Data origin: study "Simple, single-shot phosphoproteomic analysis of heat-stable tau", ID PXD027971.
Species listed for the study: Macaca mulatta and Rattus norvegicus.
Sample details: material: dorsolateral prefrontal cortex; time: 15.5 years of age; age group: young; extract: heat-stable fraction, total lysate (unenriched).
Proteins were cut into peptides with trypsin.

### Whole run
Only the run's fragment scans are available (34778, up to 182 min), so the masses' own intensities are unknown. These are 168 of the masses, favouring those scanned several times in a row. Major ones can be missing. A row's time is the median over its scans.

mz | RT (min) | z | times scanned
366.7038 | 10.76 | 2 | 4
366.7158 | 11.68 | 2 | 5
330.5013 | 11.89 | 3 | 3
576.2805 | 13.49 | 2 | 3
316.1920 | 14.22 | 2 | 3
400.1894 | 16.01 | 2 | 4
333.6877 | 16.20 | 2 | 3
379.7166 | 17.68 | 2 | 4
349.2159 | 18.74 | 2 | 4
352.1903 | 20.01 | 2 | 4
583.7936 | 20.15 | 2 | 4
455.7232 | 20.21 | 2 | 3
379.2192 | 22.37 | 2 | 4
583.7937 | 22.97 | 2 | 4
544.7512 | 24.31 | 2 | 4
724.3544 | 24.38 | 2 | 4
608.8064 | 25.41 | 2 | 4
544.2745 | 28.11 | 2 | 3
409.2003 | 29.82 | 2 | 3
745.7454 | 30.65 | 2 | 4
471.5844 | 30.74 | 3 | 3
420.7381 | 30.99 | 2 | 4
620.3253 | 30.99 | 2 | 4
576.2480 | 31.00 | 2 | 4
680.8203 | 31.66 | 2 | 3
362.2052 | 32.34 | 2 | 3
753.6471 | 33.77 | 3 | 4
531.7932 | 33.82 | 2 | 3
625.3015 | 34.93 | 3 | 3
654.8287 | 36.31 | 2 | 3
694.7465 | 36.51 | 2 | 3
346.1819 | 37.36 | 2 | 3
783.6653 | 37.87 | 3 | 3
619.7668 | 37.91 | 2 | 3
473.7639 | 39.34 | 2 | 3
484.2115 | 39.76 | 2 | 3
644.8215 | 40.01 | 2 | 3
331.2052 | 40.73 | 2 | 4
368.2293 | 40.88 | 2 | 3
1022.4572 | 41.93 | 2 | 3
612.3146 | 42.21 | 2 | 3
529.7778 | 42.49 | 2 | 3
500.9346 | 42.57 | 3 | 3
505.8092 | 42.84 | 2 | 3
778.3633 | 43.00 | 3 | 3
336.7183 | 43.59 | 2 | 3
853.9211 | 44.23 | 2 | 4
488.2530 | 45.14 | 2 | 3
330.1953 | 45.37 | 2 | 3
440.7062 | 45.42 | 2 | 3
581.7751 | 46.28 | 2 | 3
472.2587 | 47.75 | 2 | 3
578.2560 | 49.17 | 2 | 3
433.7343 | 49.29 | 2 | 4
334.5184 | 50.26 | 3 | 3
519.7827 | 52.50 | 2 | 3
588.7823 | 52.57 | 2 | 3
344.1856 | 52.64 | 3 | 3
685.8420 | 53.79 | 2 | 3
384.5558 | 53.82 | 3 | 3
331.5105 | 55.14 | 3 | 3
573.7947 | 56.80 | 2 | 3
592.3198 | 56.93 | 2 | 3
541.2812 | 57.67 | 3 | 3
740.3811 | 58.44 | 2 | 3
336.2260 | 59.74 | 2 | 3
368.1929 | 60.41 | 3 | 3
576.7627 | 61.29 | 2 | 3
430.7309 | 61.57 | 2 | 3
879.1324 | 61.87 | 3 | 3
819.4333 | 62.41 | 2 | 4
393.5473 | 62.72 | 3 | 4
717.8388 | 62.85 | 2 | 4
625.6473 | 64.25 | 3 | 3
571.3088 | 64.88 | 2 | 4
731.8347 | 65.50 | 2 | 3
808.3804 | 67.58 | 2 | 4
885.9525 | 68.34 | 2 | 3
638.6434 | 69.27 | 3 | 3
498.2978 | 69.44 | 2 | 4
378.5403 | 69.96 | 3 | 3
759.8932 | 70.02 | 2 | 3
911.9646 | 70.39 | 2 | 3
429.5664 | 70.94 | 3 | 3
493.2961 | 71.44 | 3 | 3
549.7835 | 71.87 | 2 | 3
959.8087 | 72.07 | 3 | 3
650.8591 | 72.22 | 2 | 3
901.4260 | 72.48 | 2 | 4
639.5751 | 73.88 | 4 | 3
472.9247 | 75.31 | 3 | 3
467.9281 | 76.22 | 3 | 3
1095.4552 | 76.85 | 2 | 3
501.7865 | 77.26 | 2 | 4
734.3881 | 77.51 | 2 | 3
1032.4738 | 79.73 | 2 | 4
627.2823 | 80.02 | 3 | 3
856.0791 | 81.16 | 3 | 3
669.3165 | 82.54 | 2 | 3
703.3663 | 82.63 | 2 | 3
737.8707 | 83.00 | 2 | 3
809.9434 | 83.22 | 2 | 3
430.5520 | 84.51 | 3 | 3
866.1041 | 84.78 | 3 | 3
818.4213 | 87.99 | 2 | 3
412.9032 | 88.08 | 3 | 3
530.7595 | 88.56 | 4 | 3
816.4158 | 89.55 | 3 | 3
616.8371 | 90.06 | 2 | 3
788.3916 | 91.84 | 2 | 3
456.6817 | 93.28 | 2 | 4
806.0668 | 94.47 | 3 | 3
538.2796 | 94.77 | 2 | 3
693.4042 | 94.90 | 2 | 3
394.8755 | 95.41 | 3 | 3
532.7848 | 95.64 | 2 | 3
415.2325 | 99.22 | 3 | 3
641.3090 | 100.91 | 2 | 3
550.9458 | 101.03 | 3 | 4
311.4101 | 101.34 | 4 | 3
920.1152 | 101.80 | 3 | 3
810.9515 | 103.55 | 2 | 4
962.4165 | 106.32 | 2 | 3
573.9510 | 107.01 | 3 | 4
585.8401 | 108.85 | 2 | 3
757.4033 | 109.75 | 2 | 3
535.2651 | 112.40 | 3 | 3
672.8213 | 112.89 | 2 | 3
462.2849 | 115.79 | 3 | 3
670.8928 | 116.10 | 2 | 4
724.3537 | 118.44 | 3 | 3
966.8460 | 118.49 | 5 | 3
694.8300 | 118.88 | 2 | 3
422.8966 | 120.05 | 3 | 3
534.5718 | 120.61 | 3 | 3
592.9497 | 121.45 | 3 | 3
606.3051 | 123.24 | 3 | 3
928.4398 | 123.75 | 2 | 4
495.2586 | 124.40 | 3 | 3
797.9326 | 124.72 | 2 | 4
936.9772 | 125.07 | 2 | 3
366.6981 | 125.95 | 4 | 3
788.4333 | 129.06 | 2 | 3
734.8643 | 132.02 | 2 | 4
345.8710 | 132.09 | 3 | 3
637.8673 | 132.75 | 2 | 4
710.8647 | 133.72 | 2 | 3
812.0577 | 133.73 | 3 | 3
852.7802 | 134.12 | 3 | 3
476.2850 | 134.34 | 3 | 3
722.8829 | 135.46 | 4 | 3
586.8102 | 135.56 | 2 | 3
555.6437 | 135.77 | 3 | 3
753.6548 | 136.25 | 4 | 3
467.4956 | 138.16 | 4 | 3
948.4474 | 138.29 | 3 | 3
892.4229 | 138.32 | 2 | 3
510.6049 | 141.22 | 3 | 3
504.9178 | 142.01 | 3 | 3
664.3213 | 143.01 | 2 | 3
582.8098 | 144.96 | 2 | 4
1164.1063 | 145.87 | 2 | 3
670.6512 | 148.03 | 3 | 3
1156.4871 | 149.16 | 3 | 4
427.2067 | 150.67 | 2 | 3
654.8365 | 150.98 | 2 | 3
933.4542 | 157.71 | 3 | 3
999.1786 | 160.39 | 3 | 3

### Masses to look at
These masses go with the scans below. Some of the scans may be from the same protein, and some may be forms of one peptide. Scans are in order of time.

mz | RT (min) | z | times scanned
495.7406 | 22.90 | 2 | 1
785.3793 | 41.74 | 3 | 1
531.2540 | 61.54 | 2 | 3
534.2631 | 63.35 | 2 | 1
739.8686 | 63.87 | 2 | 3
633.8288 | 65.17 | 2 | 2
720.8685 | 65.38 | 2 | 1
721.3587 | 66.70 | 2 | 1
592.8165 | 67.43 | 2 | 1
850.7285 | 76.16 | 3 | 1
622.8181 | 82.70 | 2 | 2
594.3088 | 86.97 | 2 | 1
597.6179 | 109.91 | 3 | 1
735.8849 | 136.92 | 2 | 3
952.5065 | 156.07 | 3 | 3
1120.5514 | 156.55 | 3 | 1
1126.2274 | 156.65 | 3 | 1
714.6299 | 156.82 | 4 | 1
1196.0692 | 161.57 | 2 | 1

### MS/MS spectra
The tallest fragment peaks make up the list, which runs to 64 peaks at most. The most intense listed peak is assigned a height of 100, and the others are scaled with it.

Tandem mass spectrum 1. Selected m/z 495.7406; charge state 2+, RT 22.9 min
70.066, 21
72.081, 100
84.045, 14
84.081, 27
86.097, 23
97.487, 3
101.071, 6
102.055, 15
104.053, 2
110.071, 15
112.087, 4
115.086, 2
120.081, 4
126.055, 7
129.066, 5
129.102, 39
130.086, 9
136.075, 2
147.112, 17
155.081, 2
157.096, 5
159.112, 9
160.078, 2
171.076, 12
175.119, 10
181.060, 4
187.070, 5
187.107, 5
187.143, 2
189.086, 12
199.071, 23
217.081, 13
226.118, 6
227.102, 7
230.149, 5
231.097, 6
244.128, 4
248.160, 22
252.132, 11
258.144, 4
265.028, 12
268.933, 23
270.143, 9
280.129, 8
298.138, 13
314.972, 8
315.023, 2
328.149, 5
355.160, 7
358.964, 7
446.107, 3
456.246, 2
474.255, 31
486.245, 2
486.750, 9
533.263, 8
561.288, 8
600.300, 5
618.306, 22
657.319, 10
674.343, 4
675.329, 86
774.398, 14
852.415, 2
Peptide call: ESVGGSPQ[Deamidated]TK [98%]
Source protein: Dematin (DMTN, I0FPW9)
Peak labels:
- 70.07: imm P
- 72.08: imm V
- 84.05: imm E-18
- 84.08: imm K-17
- 102.06: a1
- 129.10: y1-18
- 130.09: y1-17
- 147.11: y1
- 157.10: VG internal
- 159.11: SV-28 internal
- 187.11: SV internal
- 189.09: a2
- 199.07: b2-18
- 217.08: b2
- 226.12: SVG-18 internal
- 227.10: PQ[Deamidated] internal
- 230.15: y2-18
- 231.10: Q[Deamidated]T internal
- 244.13: SVG internal
- 248.16: y2
- 298.14: b3-18
- 328.15: PQ[Deamidated]T internal
- 355.16: b4-18
- 456.25: y4-18
- 474.26: y4
- 561.29: y5
- 600.30: y6-18
- 618.31: y6
- 657.32: y7-18
- 675.33: y7
- 774.40: y8

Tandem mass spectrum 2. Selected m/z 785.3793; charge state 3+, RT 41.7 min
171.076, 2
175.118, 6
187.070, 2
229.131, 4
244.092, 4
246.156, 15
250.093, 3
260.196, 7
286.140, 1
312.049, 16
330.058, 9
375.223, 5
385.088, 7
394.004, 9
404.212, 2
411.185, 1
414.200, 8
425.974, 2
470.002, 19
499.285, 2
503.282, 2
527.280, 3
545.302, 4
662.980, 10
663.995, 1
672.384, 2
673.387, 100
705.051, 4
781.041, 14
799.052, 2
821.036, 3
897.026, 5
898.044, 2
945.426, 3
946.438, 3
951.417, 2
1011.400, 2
Peptide call: none found

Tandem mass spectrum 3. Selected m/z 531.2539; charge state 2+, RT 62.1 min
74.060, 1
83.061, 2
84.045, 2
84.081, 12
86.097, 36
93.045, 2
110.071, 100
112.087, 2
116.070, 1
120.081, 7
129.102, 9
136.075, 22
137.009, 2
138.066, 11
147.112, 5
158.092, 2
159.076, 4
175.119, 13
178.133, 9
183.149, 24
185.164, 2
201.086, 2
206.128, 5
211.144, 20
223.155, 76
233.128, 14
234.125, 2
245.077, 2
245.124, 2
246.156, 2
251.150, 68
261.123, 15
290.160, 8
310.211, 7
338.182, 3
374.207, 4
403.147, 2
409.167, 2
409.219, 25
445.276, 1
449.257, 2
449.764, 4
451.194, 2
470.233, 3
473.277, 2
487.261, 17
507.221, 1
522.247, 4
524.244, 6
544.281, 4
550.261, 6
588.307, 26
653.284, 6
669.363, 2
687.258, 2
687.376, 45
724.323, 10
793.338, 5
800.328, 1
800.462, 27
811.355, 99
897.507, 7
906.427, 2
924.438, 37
Peptide call: HLSAEDFSR [99%]
Source protein: Dematin (DMTN, I0FPW9)
Peak labels:
- 84.05: imm E-18
- 86.10: imm L/I
- 110.07: imm H
- 112.09: imm R-17
- 120.08: imm F
- 158.09: y1-17
- 159.08: SA internal
- 175.12: y1
- 201.09: AE internal
- 223.16: a2
- 245.08: ED internal
- 245.12: y2-17
- 251.15: b2
- 338.18: b3
- 403.15: SAED internal
- 409.22: b4
- 507.22: y4-17
- 522.25: prec-18^2
- 524.24: y4
- 653.28: b6
- 724.32: y6
- 793.34: y7-18
- 811.36: y7
- 906.43: y8-18
- 924.44: y8

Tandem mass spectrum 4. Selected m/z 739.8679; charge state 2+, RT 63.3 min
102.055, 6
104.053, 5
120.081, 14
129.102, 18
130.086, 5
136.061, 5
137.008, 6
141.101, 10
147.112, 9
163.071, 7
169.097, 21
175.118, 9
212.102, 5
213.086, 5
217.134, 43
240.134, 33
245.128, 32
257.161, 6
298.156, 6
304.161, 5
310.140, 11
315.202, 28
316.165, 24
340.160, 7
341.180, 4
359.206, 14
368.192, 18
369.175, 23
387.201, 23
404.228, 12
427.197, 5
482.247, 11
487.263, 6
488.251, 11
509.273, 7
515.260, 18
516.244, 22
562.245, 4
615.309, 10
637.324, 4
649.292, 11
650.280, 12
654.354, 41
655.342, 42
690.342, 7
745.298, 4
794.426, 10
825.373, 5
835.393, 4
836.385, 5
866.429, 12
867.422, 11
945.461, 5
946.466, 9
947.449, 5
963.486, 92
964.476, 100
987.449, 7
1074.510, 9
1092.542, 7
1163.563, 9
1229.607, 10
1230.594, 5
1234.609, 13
Peptide call: FPAAQ[Deamidated]PPDPNQPAK [95%]
Source protein: Dematin (DMTN, I0FPW9)
Peak labels:
- 120.08: imm F
- 129.10: y1-18
- 130.09: y1-17
- 141.10: PA-28 internal
- 147.11: y1
- 169.10: PA internal
- 212.10: PN internal
- 213.09: PD internal
- 217.13: a2
- 240.13: PAA internal
- 245.13: b2
- 298.16: b3-18
- 310.14: PPD internal
- 315.20: y3
- 316.17: b3
- 340.16: PNQ internal
- 359.21: a4
- 369.18: PAAQ[Deamidated] internal
- 387.20: b4
- 482.25: y9^2
- 488.25: a5
- 516.24: b5
- 637.32: y6-17
- 649.29: PPDPNQ internal
- 654.35: y6
- 825.37: b8
- 866.43: y8
- 946.47: y9-17
- 963.49: y9
- 1074.51: y10-18
- 1163.56: y11
- 1234.61: y12

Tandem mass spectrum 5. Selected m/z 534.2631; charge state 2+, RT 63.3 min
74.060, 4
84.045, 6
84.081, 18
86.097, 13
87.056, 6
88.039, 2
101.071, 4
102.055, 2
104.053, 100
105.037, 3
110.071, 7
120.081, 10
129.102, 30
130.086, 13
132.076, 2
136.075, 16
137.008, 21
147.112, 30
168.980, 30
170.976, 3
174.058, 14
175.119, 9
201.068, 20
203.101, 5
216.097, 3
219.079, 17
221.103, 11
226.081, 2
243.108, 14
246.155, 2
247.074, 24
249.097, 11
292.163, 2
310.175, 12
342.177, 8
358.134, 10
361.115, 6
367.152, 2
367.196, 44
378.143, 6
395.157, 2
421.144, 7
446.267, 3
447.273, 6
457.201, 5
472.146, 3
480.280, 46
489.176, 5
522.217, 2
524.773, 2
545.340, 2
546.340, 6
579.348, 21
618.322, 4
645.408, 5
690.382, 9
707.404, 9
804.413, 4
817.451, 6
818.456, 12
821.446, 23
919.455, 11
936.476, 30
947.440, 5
Peptide call: MDNQVLGYK [99%]
Source protein: Dematin (DMTN, I0FPW9)
Peak labels:
- 84.05: imm Q-17
- 84.08: imm K-17
- 86.10: imm L/I
- 87.06: imm N
- 88.04: imm D
- 101.07: imm Q
- 104.05: imm M
- 129.10: y1-18
- 130.09: y1-17
- 136.08: imm Y
- 147.11: y1
- 219.08: a2
- 243.11: NQ internal
- 247.07: b2
- 292.16: y2-18
- 310.18: y2
- 342.18: NQV internal
- 358.13: DNQ internal
- 361.12: b3
- 367.20: y3
- 457.20: DNQV internal
- 472.15: b4-17
- 480.28: y4
- 489.18: b4
- 579.35: y5
- 690.38: y6-17
- 707.40: y6
- 821.45: y7
- 919.46: y8-17
- 936.48: y8

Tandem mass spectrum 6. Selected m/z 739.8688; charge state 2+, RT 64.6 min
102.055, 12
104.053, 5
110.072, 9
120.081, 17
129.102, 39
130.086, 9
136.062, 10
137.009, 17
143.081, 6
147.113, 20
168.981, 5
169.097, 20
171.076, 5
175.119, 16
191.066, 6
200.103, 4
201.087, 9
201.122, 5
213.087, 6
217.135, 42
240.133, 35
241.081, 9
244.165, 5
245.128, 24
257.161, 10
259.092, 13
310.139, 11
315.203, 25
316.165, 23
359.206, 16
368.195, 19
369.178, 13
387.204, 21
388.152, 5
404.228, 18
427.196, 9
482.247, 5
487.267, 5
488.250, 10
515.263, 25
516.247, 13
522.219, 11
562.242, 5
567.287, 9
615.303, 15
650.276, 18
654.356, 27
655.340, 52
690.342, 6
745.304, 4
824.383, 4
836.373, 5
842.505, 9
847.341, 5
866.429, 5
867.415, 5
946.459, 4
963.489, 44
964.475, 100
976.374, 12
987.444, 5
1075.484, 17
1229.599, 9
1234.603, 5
Peptide call: FPAAQPPDPNQ[Deamidated]PAK [35%]; FPAAQ[Deamidated]PPDPNQPAK [35%]; FPAAQPPDPN[Deamidated]QPAK [25%]
Source protein: Dematin (DMTN, I0FPW9)
Peak labels for the leading candidate:
- 120.08: imm F
- 129.10: y1-18
- 130.09: y1-17
- 143.08: AA internal
- 147.11: y1
- 169.10: PA internal
- 200.10: AQ internal
- 201.12: y2-17
- 213.09: PD internal
- 217.14: a2
- 240.13: PAA internal
- 245.13: b2
- 310.14: PPD internal
- 315.20: y3
- 316.17: b3
- 359.21: a4
- 368.20: PAAQ internal
- 387.20: b4
- 487.27: a5
- 515.26: b5
- 650.28: PPDPNQ[Deamidated] internal
- 655.34: y6
- 824.38: b8
- 867.42: y8
- 946.46: y9-18
- 964.48: y9
- 1234.60: y12

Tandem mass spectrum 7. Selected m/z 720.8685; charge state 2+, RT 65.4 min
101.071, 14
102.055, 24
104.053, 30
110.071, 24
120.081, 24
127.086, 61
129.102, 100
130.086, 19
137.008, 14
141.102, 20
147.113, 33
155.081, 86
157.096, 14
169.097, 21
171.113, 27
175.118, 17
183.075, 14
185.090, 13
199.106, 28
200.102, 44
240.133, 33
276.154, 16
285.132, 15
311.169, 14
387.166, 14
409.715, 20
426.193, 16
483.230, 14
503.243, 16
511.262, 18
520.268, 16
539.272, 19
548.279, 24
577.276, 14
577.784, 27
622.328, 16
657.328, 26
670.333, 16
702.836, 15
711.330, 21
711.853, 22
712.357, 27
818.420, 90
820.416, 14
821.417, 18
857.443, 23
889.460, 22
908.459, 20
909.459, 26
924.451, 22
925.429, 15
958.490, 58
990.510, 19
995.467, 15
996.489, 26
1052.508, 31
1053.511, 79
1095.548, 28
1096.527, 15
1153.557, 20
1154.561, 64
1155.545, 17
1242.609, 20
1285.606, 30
Peptide call: TPFHTSLHQGTSK [99%]
Source protein: Dematin (DMTN, I0FPW9)
Peak labels:
- 101.07: imm Q
- 110.07: imm H
- 120.08: imm F
- 129.10: y1-18
- 130.09: y1-17
- 147.11: y1
- 171.11: a2
- 199.11: b2
- 483.23: b4
- 503.24: y5-17
- 520.27: y5
- 539.27: y10-18^2
- 548.28: y10^2
- 657.33: y6
- 670.33: y12^2
- 711.85: prec-18^2
- 712.36: prec-17^2
- 857.44: y8
- 958.49: y9
- 1095.55: y10
- 1242.61: y11

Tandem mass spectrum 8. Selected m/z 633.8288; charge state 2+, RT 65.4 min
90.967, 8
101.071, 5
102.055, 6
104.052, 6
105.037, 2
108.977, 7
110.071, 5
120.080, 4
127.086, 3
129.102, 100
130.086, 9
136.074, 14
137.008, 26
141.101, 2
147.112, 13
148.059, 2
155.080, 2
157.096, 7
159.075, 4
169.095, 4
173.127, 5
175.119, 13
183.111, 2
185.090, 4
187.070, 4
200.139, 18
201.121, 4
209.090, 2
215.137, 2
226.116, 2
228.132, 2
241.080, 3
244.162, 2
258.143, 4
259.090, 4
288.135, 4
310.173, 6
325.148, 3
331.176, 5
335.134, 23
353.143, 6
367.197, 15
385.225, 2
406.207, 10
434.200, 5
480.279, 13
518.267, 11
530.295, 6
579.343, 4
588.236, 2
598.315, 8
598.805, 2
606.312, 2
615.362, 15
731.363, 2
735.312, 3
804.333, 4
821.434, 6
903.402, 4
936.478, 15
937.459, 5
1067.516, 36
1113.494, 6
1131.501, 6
Relative to scan 5, the neutral mass is about 199.13 Da heavier. Shared peaks include that scan's y1, y2, y3, y4, y5 and y8.
Peptide call: AKMDNQVLGYK [99%]
Source protein: Dematin (DMTN, I0FPW9)
Peak labels:
- 101.07: imm Q
- 104.05: imm M
- 129.10: y1-18
- 130.09: y1-17
- 136.07: imm Y
- 147.11: y1
- 183.11: b2-17
- 200.14: b2
- 310.17: y2
- 331.18: b3
- 367.20: y3
- 480.28: y4
- 579.34: y5
- 598.32: y10^2
- 936.48: y8
- 1067.52: y9

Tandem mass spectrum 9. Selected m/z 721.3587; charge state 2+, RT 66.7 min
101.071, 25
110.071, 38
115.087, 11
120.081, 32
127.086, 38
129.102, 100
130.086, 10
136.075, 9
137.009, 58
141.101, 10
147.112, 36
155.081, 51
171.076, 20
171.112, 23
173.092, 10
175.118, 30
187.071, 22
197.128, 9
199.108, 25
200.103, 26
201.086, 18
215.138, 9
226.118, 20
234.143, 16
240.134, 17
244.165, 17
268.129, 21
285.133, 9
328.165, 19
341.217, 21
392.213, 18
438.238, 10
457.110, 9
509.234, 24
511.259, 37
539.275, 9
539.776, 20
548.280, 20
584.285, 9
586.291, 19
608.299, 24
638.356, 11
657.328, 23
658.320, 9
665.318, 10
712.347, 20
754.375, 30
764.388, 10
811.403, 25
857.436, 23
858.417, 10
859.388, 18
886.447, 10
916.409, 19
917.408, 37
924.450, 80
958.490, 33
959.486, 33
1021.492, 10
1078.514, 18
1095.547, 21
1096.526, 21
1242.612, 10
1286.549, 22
Peptide call: TPFHTSLHQGTSK at M+1 [90%]
Source protein: Dematin (DMTN, I0FPW9)
Peak labels:
- 101.07: imm Q
- 110.07: imm H
- 120.08: imm F
- 129.10: y1-18
- 130.09: y1-17
- 147.11: y1
- 171.11: a2
- 199.11: b2
- 234.14: y2
- 328.17: b3-18
- 392.21: y4
- 539.28: y10-18^2
- 539.78: y10-17^2
- 548.28: y10^2
- 584.29: b5
- 657.33: y6
- 712.35: prec-17^2
- 857.44: y8
- 958.49: y9
- 959.49: y9 iso1
- 1078.51: y10-17
- 1095.55: y10
- 1242.61: y11

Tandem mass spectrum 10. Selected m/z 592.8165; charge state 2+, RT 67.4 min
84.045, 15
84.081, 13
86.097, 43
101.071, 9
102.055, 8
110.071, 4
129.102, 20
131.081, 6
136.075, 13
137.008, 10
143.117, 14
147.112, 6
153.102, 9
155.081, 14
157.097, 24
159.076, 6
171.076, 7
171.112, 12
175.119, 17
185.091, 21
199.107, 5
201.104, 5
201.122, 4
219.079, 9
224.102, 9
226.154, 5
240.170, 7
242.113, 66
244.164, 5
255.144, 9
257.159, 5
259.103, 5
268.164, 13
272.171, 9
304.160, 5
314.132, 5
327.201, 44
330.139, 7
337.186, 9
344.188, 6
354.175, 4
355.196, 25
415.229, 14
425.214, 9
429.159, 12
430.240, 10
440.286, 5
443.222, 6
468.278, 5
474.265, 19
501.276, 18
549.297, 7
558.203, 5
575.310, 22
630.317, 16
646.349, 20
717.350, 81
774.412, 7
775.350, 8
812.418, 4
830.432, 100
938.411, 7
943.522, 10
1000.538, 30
Peptide call: SPGIISQ[Deamidated]ASAPR [99%]
Source protein: Dematin (DMTN, I0FPW9)
Peak labels:
- 86.10: imm L/I
- 131.08: AS-28 internal
- 143.12: GI-28 internal
- 155.08: PG internal
- 157.10: a2
- 159.08: AS internal
- 171.11: GI internal
- 175.12: y1
- 185.09: b2
- 201.12: IS internal
- 224.10: b3-18
- 242.11: b3
- 255.14: y2-17
- 268.16: PGI internal
- 272.17: y2
- 327.20: a4
- 337.19: b4-18
- 355.20: b4
- 430.24: y4
- 440.29: a5
- 468.28: b5
- 501.28: y5
- 549.30: y11^2
- 630.32: y6
- 717.35: y7
- 812.42: y8-18
- 830.43: y8
- 943.52: y9
- 1000.54: y10

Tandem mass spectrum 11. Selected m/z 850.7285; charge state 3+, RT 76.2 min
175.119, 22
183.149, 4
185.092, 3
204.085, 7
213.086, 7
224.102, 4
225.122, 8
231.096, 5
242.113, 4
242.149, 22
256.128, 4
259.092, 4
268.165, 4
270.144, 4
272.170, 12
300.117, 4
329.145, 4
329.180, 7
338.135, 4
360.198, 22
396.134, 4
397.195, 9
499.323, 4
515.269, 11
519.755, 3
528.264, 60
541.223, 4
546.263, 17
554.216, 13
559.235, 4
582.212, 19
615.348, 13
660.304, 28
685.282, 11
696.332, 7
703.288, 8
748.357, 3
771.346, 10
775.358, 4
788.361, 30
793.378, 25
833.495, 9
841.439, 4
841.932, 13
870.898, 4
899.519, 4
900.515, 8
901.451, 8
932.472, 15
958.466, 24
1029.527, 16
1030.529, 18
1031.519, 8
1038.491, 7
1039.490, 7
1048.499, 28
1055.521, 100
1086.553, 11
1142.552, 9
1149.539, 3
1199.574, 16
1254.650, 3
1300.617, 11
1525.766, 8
Peptide call: LQSTEFSPSGSETGSPGLQNGEGQR [99%]
Source protein: Dematin (DMTN, I0FPW9)
Peak labels:
- 175.12: y1
- 185.09: SP internal
- 213.09: TE-18 internal
- 224.10: PSG-18 internal
- 225.12: b2-17
- 231.10: TE internal
- 242.11: PSG internal
- 242.15: b2
- 268.17: PGL internal
- 329.15: SPSG internal
- 329.18: b3
- 360.20: y3
- 519.76: y10-17^2
- 528.26: y10^2
- 546.26: y5
- 559.24: PSGSET internal
- 660.30: y6
- 775.36: b7-18
- 788.36: y7
- 793.38: b7
- 870.90: y18-17^2
- 901.45: y8
- 958.47: y9
- 1038.49: y10-17
- 1039.49: y10-17 iso1
- 1055.52: y10
- 1142.55: y11
- 1199.57: y12
- 1300.62: y13

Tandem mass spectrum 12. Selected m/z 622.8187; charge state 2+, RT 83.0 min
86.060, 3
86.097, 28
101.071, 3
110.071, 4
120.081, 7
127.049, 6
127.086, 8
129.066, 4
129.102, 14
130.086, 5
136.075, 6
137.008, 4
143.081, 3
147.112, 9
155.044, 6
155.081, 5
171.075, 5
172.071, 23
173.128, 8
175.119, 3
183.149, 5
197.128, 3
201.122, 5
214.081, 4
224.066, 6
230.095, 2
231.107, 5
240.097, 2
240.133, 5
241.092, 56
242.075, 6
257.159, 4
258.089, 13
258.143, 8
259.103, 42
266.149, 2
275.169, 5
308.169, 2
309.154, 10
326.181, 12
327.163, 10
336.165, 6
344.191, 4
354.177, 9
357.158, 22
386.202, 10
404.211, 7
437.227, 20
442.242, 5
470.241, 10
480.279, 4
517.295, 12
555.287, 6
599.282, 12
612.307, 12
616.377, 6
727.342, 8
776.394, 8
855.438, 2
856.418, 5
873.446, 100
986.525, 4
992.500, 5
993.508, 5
Peptide call: GNSLPC[Carbamidomethyl]VLEQK [99%]
Source protein: Dematin (DMTN, I0FPW9)
Peak labels:
- 86.10: imm L/I
- 101.07: imm Q
- 129.10: y1-18
- 130.09: y1-17
- 147.11: y1
- 155.04: b2-17
- 172.07: b2
- 173.13: SL-28 internal
- 201.12: SL internal
- 230.10: PC[Carbamidomethyl]-28 internal
- 231.11: a3
- 241.09: b3-18
- 242.08: b3-17
- 257.16: y2-18
- 258.09: PC[Carbamidomethyl] internal
- 258.14: y2-17
- 259.10: b3
- 275.17: y2
- 354.18: b4-18
- 357.16: PC[Carbamidomethyl]V internal
- 386.20: y3-18
- 404.21: y3
- 437.23: y7^2
- 470.24: LPC[Carbamidomethyl]V internal
- 517.30: y4
- 599.28: PC[Carbamidomethyl]VLE internal
- 727.34: PC[Carbamidomethyl]VLEQ internal
- 776.39: y6
- 855.44: y7-18
- 856.42: y7-17
- 873.45: y7
- 986.53: y8

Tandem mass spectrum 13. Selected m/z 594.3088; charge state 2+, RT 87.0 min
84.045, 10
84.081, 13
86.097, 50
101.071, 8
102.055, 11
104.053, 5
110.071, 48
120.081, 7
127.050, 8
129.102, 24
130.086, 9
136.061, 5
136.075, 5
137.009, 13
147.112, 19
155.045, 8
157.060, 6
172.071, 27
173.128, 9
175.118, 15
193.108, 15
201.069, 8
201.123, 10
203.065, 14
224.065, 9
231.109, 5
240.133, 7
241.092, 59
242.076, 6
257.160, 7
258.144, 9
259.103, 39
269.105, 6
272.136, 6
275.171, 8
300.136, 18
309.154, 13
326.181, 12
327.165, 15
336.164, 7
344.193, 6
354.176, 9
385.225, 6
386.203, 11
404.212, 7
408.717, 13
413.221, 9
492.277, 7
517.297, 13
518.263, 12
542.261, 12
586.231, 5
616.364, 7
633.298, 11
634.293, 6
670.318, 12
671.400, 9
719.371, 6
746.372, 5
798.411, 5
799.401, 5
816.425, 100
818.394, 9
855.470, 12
Relative to scan 12, this peptide measures about 57.02 Da lighter. Shared peaks include scan 12's b2, b3, y1, y2, y3 and y4. Moved by the same mass, divided by the ion's charge: scan 12's y6 to 719.37, y7 to 816.43, y7^2 to 408.72.
Peptide call: GNSLPCVLEQK [99%]
Source protein: Dematin (DMTN, I0FPW9)
Peak labels:
- 84.05: imm E-18
- 84.08: imm K-17
- 86.10: imm L/I
- 101.07: imm Q
- 102.06: imm E
- 129.10: y1-18
- 130.09: y1-17
- 147.11: y1
- 155.05: b2-17
- 172.07: b2
- 173.13: SL-28 internal
- 201.07: PC internal
- 201.12: SL internal
- 231.11: a3
- 241.09: b3-18
- 242.08: b3-17
- 257.16: y2-18
- 258.14: y2-17
- 259.10: b3
- 275.17: y2
- 300.14: PCV internal
- 354.18: b4-18
- 386.20: y3-18
- 404.21: y3
- 408.72: y7^2
- 413.22: LPCV internal
- 517.30: y4
- 542.26: PCVLE internal
- 616.36: y5
- 670.32: PCVLEQ internal
- 719.37: y6
- 798.41: y7-18
- 799.40: y7-17
- 816.43: y7

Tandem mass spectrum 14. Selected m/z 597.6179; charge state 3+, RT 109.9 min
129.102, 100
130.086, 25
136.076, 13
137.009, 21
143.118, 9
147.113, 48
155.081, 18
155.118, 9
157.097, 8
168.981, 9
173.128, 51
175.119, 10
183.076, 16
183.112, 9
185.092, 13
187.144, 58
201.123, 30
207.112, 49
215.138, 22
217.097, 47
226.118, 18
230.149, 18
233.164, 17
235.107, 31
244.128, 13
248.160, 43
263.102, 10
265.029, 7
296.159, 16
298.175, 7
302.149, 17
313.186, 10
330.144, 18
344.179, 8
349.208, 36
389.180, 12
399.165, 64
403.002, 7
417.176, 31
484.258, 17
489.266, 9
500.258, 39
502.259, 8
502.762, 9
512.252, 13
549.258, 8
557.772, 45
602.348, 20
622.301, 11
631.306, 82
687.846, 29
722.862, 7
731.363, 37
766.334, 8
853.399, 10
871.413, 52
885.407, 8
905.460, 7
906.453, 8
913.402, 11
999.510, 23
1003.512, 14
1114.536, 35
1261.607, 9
Peptide call: no confident match

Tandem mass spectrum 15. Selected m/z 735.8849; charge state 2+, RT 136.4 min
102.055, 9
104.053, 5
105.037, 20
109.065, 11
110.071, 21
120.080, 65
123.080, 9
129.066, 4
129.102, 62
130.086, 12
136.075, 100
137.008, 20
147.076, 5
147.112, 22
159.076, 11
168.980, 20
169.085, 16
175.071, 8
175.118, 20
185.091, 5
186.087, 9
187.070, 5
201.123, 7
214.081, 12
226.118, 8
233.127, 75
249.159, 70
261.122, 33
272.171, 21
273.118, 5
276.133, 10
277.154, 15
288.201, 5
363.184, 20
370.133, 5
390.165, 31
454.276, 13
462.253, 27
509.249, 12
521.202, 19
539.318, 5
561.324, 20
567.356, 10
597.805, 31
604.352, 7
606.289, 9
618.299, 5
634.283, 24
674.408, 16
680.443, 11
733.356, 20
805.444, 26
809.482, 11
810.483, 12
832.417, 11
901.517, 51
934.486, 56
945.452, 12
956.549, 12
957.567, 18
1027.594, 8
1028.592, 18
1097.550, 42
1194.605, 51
Peptide call: IYPYEMLVVTN[Deamidated]K [98%]
Source protein: Dematin (DMTN, I0FPW9)
Peak labels:
- 102.06: imm E
- 104.05: imm M
- 129.10: y1-18
- 130.09: y1-17
- 136.08: imm Y
- 147.11: y1
- 249.16: a2
- 277.15: b2
- 363.18: y3
- 390.17: PYE internal
- 462.25: y4
- 521.20: PYEM internal
- 561.32: y5
- 597.81: y10^2
- 674.41: y6
- 733.36: PYEMLV internal
- 805.44: y7
- 934.49: y8
- 1097.55: y9
- 1194.61: y10

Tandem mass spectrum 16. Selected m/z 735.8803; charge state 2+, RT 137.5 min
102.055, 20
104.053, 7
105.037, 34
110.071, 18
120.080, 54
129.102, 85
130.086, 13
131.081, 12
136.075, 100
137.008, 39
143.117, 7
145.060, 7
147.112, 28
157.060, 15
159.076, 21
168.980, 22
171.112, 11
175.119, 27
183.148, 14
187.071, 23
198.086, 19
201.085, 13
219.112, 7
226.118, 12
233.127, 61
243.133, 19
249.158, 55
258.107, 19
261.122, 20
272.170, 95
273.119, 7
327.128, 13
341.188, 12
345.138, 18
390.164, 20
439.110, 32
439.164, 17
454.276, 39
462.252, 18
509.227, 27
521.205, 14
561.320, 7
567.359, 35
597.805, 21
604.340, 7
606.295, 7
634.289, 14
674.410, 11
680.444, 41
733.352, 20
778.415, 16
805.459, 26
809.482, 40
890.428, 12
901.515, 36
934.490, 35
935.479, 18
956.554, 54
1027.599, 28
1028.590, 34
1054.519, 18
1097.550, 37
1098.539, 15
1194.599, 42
Same precursor as scan 15. The peaks in common include scan 15's y4, y5, y6, y7, y8, y9, y10 and y10^2.
Peptide call: IYPYEMLVVTN[Deamidated]K [95%]
Source protein: Dematin (DMTN, I0FPW9)
Peak labels:
- 102.06: imm E
- 104.05: imm M
- 129.10: y1-18
- 130.09: y1-17
- 136.08: imm Y
- 147.11: y1
- 249.16: a2
- 390.16: PYE internal
- 462.25: y4
- 521.21: PYEM internal
- 561.32: y5
- 597.81: y10^2
- 634.29: PYEML internal
- 674.41: y6
- 733.35: PYEMLV internal
- 805.46: y7
- 934.49: y8
- 1097.55: y9
- 1194.60: y10

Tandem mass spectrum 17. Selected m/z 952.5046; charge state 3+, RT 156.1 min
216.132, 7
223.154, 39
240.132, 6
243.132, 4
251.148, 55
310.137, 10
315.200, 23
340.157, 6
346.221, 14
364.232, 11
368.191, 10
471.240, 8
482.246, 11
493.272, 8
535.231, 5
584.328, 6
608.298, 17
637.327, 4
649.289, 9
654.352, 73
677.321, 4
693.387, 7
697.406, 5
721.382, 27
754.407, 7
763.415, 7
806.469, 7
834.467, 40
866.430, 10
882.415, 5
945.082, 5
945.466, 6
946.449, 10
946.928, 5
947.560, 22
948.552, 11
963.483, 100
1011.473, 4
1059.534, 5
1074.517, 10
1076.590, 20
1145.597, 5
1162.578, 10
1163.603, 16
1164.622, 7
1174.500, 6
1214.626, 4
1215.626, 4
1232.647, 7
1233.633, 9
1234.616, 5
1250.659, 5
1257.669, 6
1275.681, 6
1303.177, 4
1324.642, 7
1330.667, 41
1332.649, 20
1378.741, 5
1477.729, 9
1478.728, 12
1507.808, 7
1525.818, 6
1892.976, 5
Against scan 4, the neutral mass is about 1376.77 Da heavier. The peaks in common include that scan's y3, y6, y8, y9 and y9^2.
Peptide call: HLIEDLIIESSKFPAAQPPDPNQPAK [99%]
Source protein: Dematin (DMTN, I0FPW9)
Peak labels:
- 216.13: SK internal
- 223.15: a2
- 240.13: PAA internal
- 243.13: IE internal
- 251.15: b2
- 310.14: PPD internal
- 315.20: y3
- 340.16: PNQ internal
- 346.22: b3-18
- 364.23: b3
- 368.19: PAAQ internal
- 471.24: LIED internal
- 482.25: y9^2
- 493.27: b4
- 608.30: b5
- 637.33: y6-17
- 649.29: PPDPNQ internal
- 654.35: y6
- 693.39: a6
- 721.38: b6
- 754.41: b13-18^2
- 763.42: b13^2
- 806.47: a7
- 834.47: b7
- 866.43: y8
- 945.47: y9-18
- 946.45: y9-17
- 963.48: y9
- 1059.53: y20-17^2
- 1074.52: y10-17
- 1076.59: b9
- 1162.58: y11
- 1232.65: b11-18
- 1250.66: b11
- 1303.18: y24^2
- 1330.67: y13
- 1378.74: b12
- 1477.73: y14
- 1478.73: y14 iso1
- 1507.81: b13-18
- 1525.82: b13

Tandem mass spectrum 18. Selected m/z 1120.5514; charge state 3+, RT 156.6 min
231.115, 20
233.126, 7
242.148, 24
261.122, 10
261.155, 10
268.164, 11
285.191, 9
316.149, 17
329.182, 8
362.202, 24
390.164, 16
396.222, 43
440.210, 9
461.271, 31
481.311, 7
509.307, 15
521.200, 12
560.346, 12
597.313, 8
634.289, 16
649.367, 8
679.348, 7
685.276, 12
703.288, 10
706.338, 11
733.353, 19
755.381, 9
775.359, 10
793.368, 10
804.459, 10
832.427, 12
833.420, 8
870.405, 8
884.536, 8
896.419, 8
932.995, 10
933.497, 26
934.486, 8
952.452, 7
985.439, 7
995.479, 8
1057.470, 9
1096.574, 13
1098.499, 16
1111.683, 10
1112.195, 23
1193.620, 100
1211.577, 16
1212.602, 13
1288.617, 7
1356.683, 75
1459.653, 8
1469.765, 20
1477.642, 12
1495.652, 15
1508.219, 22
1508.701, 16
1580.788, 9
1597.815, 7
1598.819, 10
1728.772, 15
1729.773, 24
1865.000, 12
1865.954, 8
Peptide call: LQSTEFSPSGSETGSPGLQIYPYEMLVVTNK [99%]
Source protein: a variant or close relative of Dematin (DMTN, I0FPW9)
Peak labels:
- 233.13: YP-28 internal
- 242.15: b2
- 261.12: YP internal
- 261.16: y2
- 268.16: PGL internal
- 329.18: b3
- 362.20: y3
- 390.16: PYE internal
- 396.22: PGLQ internal
- 461.27: y4
- 509.31: PGLQI internal
- 597.31: y10^2
- 634.29: PYEML internal
- 706.34: b6
- 733.35: PYEMLV internal
- 775.36: b7-18
- 793.37: b7
- 804.46: y7
- 933.00: y16^2
- 933.50: y8
- 1096.57: y9
- 1193.62: y10
- 1356.68: y11
- 1469.77: y12
- 1477.64: b15-18
- 1495.65: b15
- 1580.79: y13-17
- 1597.82: y13
- 1598.82: y13 iso1

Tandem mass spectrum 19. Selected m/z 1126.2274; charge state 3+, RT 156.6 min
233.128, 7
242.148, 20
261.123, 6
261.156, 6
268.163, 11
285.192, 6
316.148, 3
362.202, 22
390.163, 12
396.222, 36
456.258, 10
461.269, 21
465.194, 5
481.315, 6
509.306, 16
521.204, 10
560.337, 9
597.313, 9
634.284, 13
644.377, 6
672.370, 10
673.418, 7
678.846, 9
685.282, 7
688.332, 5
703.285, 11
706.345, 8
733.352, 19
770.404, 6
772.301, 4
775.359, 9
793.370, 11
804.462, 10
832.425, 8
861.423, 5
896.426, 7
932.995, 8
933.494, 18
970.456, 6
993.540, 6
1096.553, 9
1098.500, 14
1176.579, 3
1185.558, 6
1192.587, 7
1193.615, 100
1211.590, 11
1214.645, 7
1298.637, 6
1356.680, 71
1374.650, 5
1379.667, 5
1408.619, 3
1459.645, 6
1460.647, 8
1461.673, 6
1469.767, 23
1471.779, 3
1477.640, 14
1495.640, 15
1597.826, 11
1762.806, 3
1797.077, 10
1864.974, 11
Peptide call: LQSTEFSPSGSETGSP[Oxidation]GLQIYPYEMLVVTNK at M+1 [85%]
Source protein: a variant or close relative of Dematin (DMTN, I0FPW9)
Peak labels:
- 233.13: YP-28 internal
- 242.15: b2
- 261.12: YP internal
- 261.16: y2
- 362.20: y3
- 390.16: PYE internal
- 461.27: y4
- 465.19: STEF internal
- 521.20: PYEM internal
- 560.34: y5
- 597.31: y10^2
- 634.28: PYEML internal
- 673.42: y6
- 678.85: y11^2
- 688.33: b6-18
- 706.35: b6
- 733.35: PYEMLV internal
- 775.36: b7-18
- 793.37: b7
- 804.46: y7
- 933.49: y8
- 1096.55: y9
- 1176.58: y10-17
- 1193.62: y10
- 1356.68: y11
- 1408.62: b14
- 1469.77: y12
- 1477.64: b15-18
- 1495.64: b15
- 1597.83: y13

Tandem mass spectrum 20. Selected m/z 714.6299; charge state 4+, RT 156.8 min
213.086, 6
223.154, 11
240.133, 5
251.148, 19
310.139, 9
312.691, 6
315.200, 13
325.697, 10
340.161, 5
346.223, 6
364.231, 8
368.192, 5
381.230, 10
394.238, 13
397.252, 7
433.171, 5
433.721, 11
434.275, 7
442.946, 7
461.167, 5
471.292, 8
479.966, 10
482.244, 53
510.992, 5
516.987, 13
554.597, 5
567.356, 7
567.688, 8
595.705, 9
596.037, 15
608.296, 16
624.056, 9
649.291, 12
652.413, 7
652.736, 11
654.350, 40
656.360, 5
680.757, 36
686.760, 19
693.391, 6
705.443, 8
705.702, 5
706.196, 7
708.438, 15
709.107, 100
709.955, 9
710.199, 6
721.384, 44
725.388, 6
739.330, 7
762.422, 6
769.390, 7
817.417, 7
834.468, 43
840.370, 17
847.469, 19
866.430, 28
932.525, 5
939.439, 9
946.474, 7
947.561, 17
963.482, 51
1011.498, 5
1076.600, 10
Same neutral mass as scan 17, in a different charge state. Shared peaks include that scan's b6, b7, b9, y3, y6, y8, y9 and y9^2.
Peptide call: HLIEDLIIESSKFPAAQPPDPNQPAK [99%]
Source protein: Dematin (DMTN, I0FPW9)
Peak labels:
- 213.09: PD internal
- 223.15: a2
- 240.13: PAA internal
- 251.15: b2
- 310.14: PPD internal
- 315.20: y3
- 340.16: PNQ internal
- 346.22: b3-18
- 364.23: b3
- 368.19: PAAQ internal
- 433.72: y8^2
- 482.24: y9^2
- 608.30: b5
- 649.29: PPDPNQ internal
- 654.35: y6
- 693.39: a6
- 721.38: b6
- 769.39: y7
- 834.47: b7
- 866.43: y8
- 947.56: b8
- 963.48: y9
- 1011.50: y19^2
- 1076.60: b9

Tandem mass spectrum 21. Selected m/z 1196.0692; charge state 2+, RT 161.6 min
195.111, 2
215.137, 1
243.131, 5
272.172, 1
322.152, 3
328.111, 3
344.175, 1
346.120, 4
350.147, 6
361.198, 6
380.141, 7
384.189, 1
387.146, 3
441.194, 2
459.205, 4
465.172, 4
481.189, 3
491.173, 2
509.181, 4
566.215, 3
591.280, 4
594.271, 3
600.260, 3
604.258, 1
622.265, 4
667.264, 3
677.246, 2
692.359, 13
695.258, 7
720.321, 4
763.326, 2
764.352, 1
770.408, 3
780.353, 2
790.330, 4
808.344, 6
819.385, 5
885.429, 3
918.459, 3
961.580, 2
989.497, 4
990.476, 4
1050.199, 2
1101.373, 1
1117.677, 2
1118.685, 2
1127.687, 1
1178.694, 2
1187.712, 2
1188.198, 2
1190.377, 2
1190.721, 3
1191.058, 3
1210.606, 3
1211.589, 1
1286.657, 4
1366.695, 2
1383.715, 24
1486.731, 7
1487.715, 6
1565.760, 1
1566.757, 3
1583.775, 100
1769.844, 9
Peptide call: IETDYWPCPPSLAVVETEWR [99%]
Source protein: Dematin (DMTN, I0FPW9)
Peak labels:
- 195.11: PP internal
- 215.14: a2
- 243.13: b2
- 322.15: YW-28 internal
- 328.11: ETD-18 internal
- 344.18: b3
- 346.12: ETD internal
- 350.15: YW internal
- 361.20: y2
- 380.14: TDY internal
- 387.15: WPC internal
- 441.19: b4-18
- 459.21: b4
- 465.17: DYW internal
- 509.18: ETDY internal
- 566.22: TDYW internal
- 591.28: y4
- 594.27: a5
- 604.26: b5-18
- 622.27: b5
- 692.36: y12^2
- 720.32: y5
- 780.35: a6
- 790.33: b6-18
- 808.34: b6
- 819.39: y6
- 885.43: y15^2
- 918.46: y7
- 989.50: y8
- 1286.66: y11
- 1366.70: y12-17
- 1383.72: y12
- 1486.73: y13
- 1565.76: y14-18
- 1566.76: y14-17
- 1583.78: y14
- 1769.84: y15

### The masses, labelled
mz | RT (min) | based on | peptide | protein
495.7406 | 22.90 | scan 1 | ESVGGSPQ[Deamidated]TK | DMTN
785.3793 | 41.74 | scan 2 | unlabelled | -
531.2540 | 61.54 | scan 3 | HLSAEDFSR | DMTN
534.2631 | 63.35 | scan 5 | MDNQVLGYK | DMTN
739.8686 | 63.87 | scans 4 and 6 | FPAAQ[Deamidated]PPDPNQPAK | DMTN
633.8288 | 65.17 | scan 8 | AKMDNQVLGYK | DMTN
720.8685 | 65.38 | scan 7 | TPFHTSLHQGTSK | DMTN
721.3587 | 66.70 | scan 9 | TPFHTSLHQGTSK at M+1 | DMTN
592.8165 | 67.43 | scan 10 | SPGIISQ[Deamidated]ASAPR | DMTN
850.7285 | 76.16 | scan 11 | LQSTEFSPSGSETGSPGLQNGEGQR | DMTN
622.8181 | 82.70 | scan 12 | GNSLPC[Carbamidomethyl]VLEQK | DMTN
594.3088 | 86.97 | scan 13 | GNSLPCVLEQK | DMTN
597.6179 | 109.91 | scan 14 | unlabelled | -
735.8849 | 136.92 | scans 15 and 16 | IYPYEMLVVTN[Deamidated]K | DMTN
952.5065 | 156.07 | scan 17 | HLIEDLIIESSKFPAAQPPDPNQPAK | DMTN
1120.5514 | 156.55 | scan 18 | LQSTEFSPSGSETGSPGLQIYPYEMLVVTNK | a variant or close relative of DMTN
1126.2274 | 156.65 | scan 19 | LQSTEFSPSGSETGSP[Oxidation]GLQIYPYEMLVVTNK at M+1 | a variant or close relative of DMTN
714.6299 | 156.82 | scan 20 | HLIEDLIIESSKFPAAQPPDPNQPAK | DMTN
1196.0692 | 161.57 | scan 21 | IETDYWPCPPSLAVVETEWR | DMTN

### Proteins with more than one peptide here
- Scans 1, 3, 4, 5, 6, 7, 8, 9, 10, 11, 12, 13, 15, 16, 17, 18, 19, 20 and 21: 13 peptides of Dematin (DMTN, I0FPW9) or of its close relatives.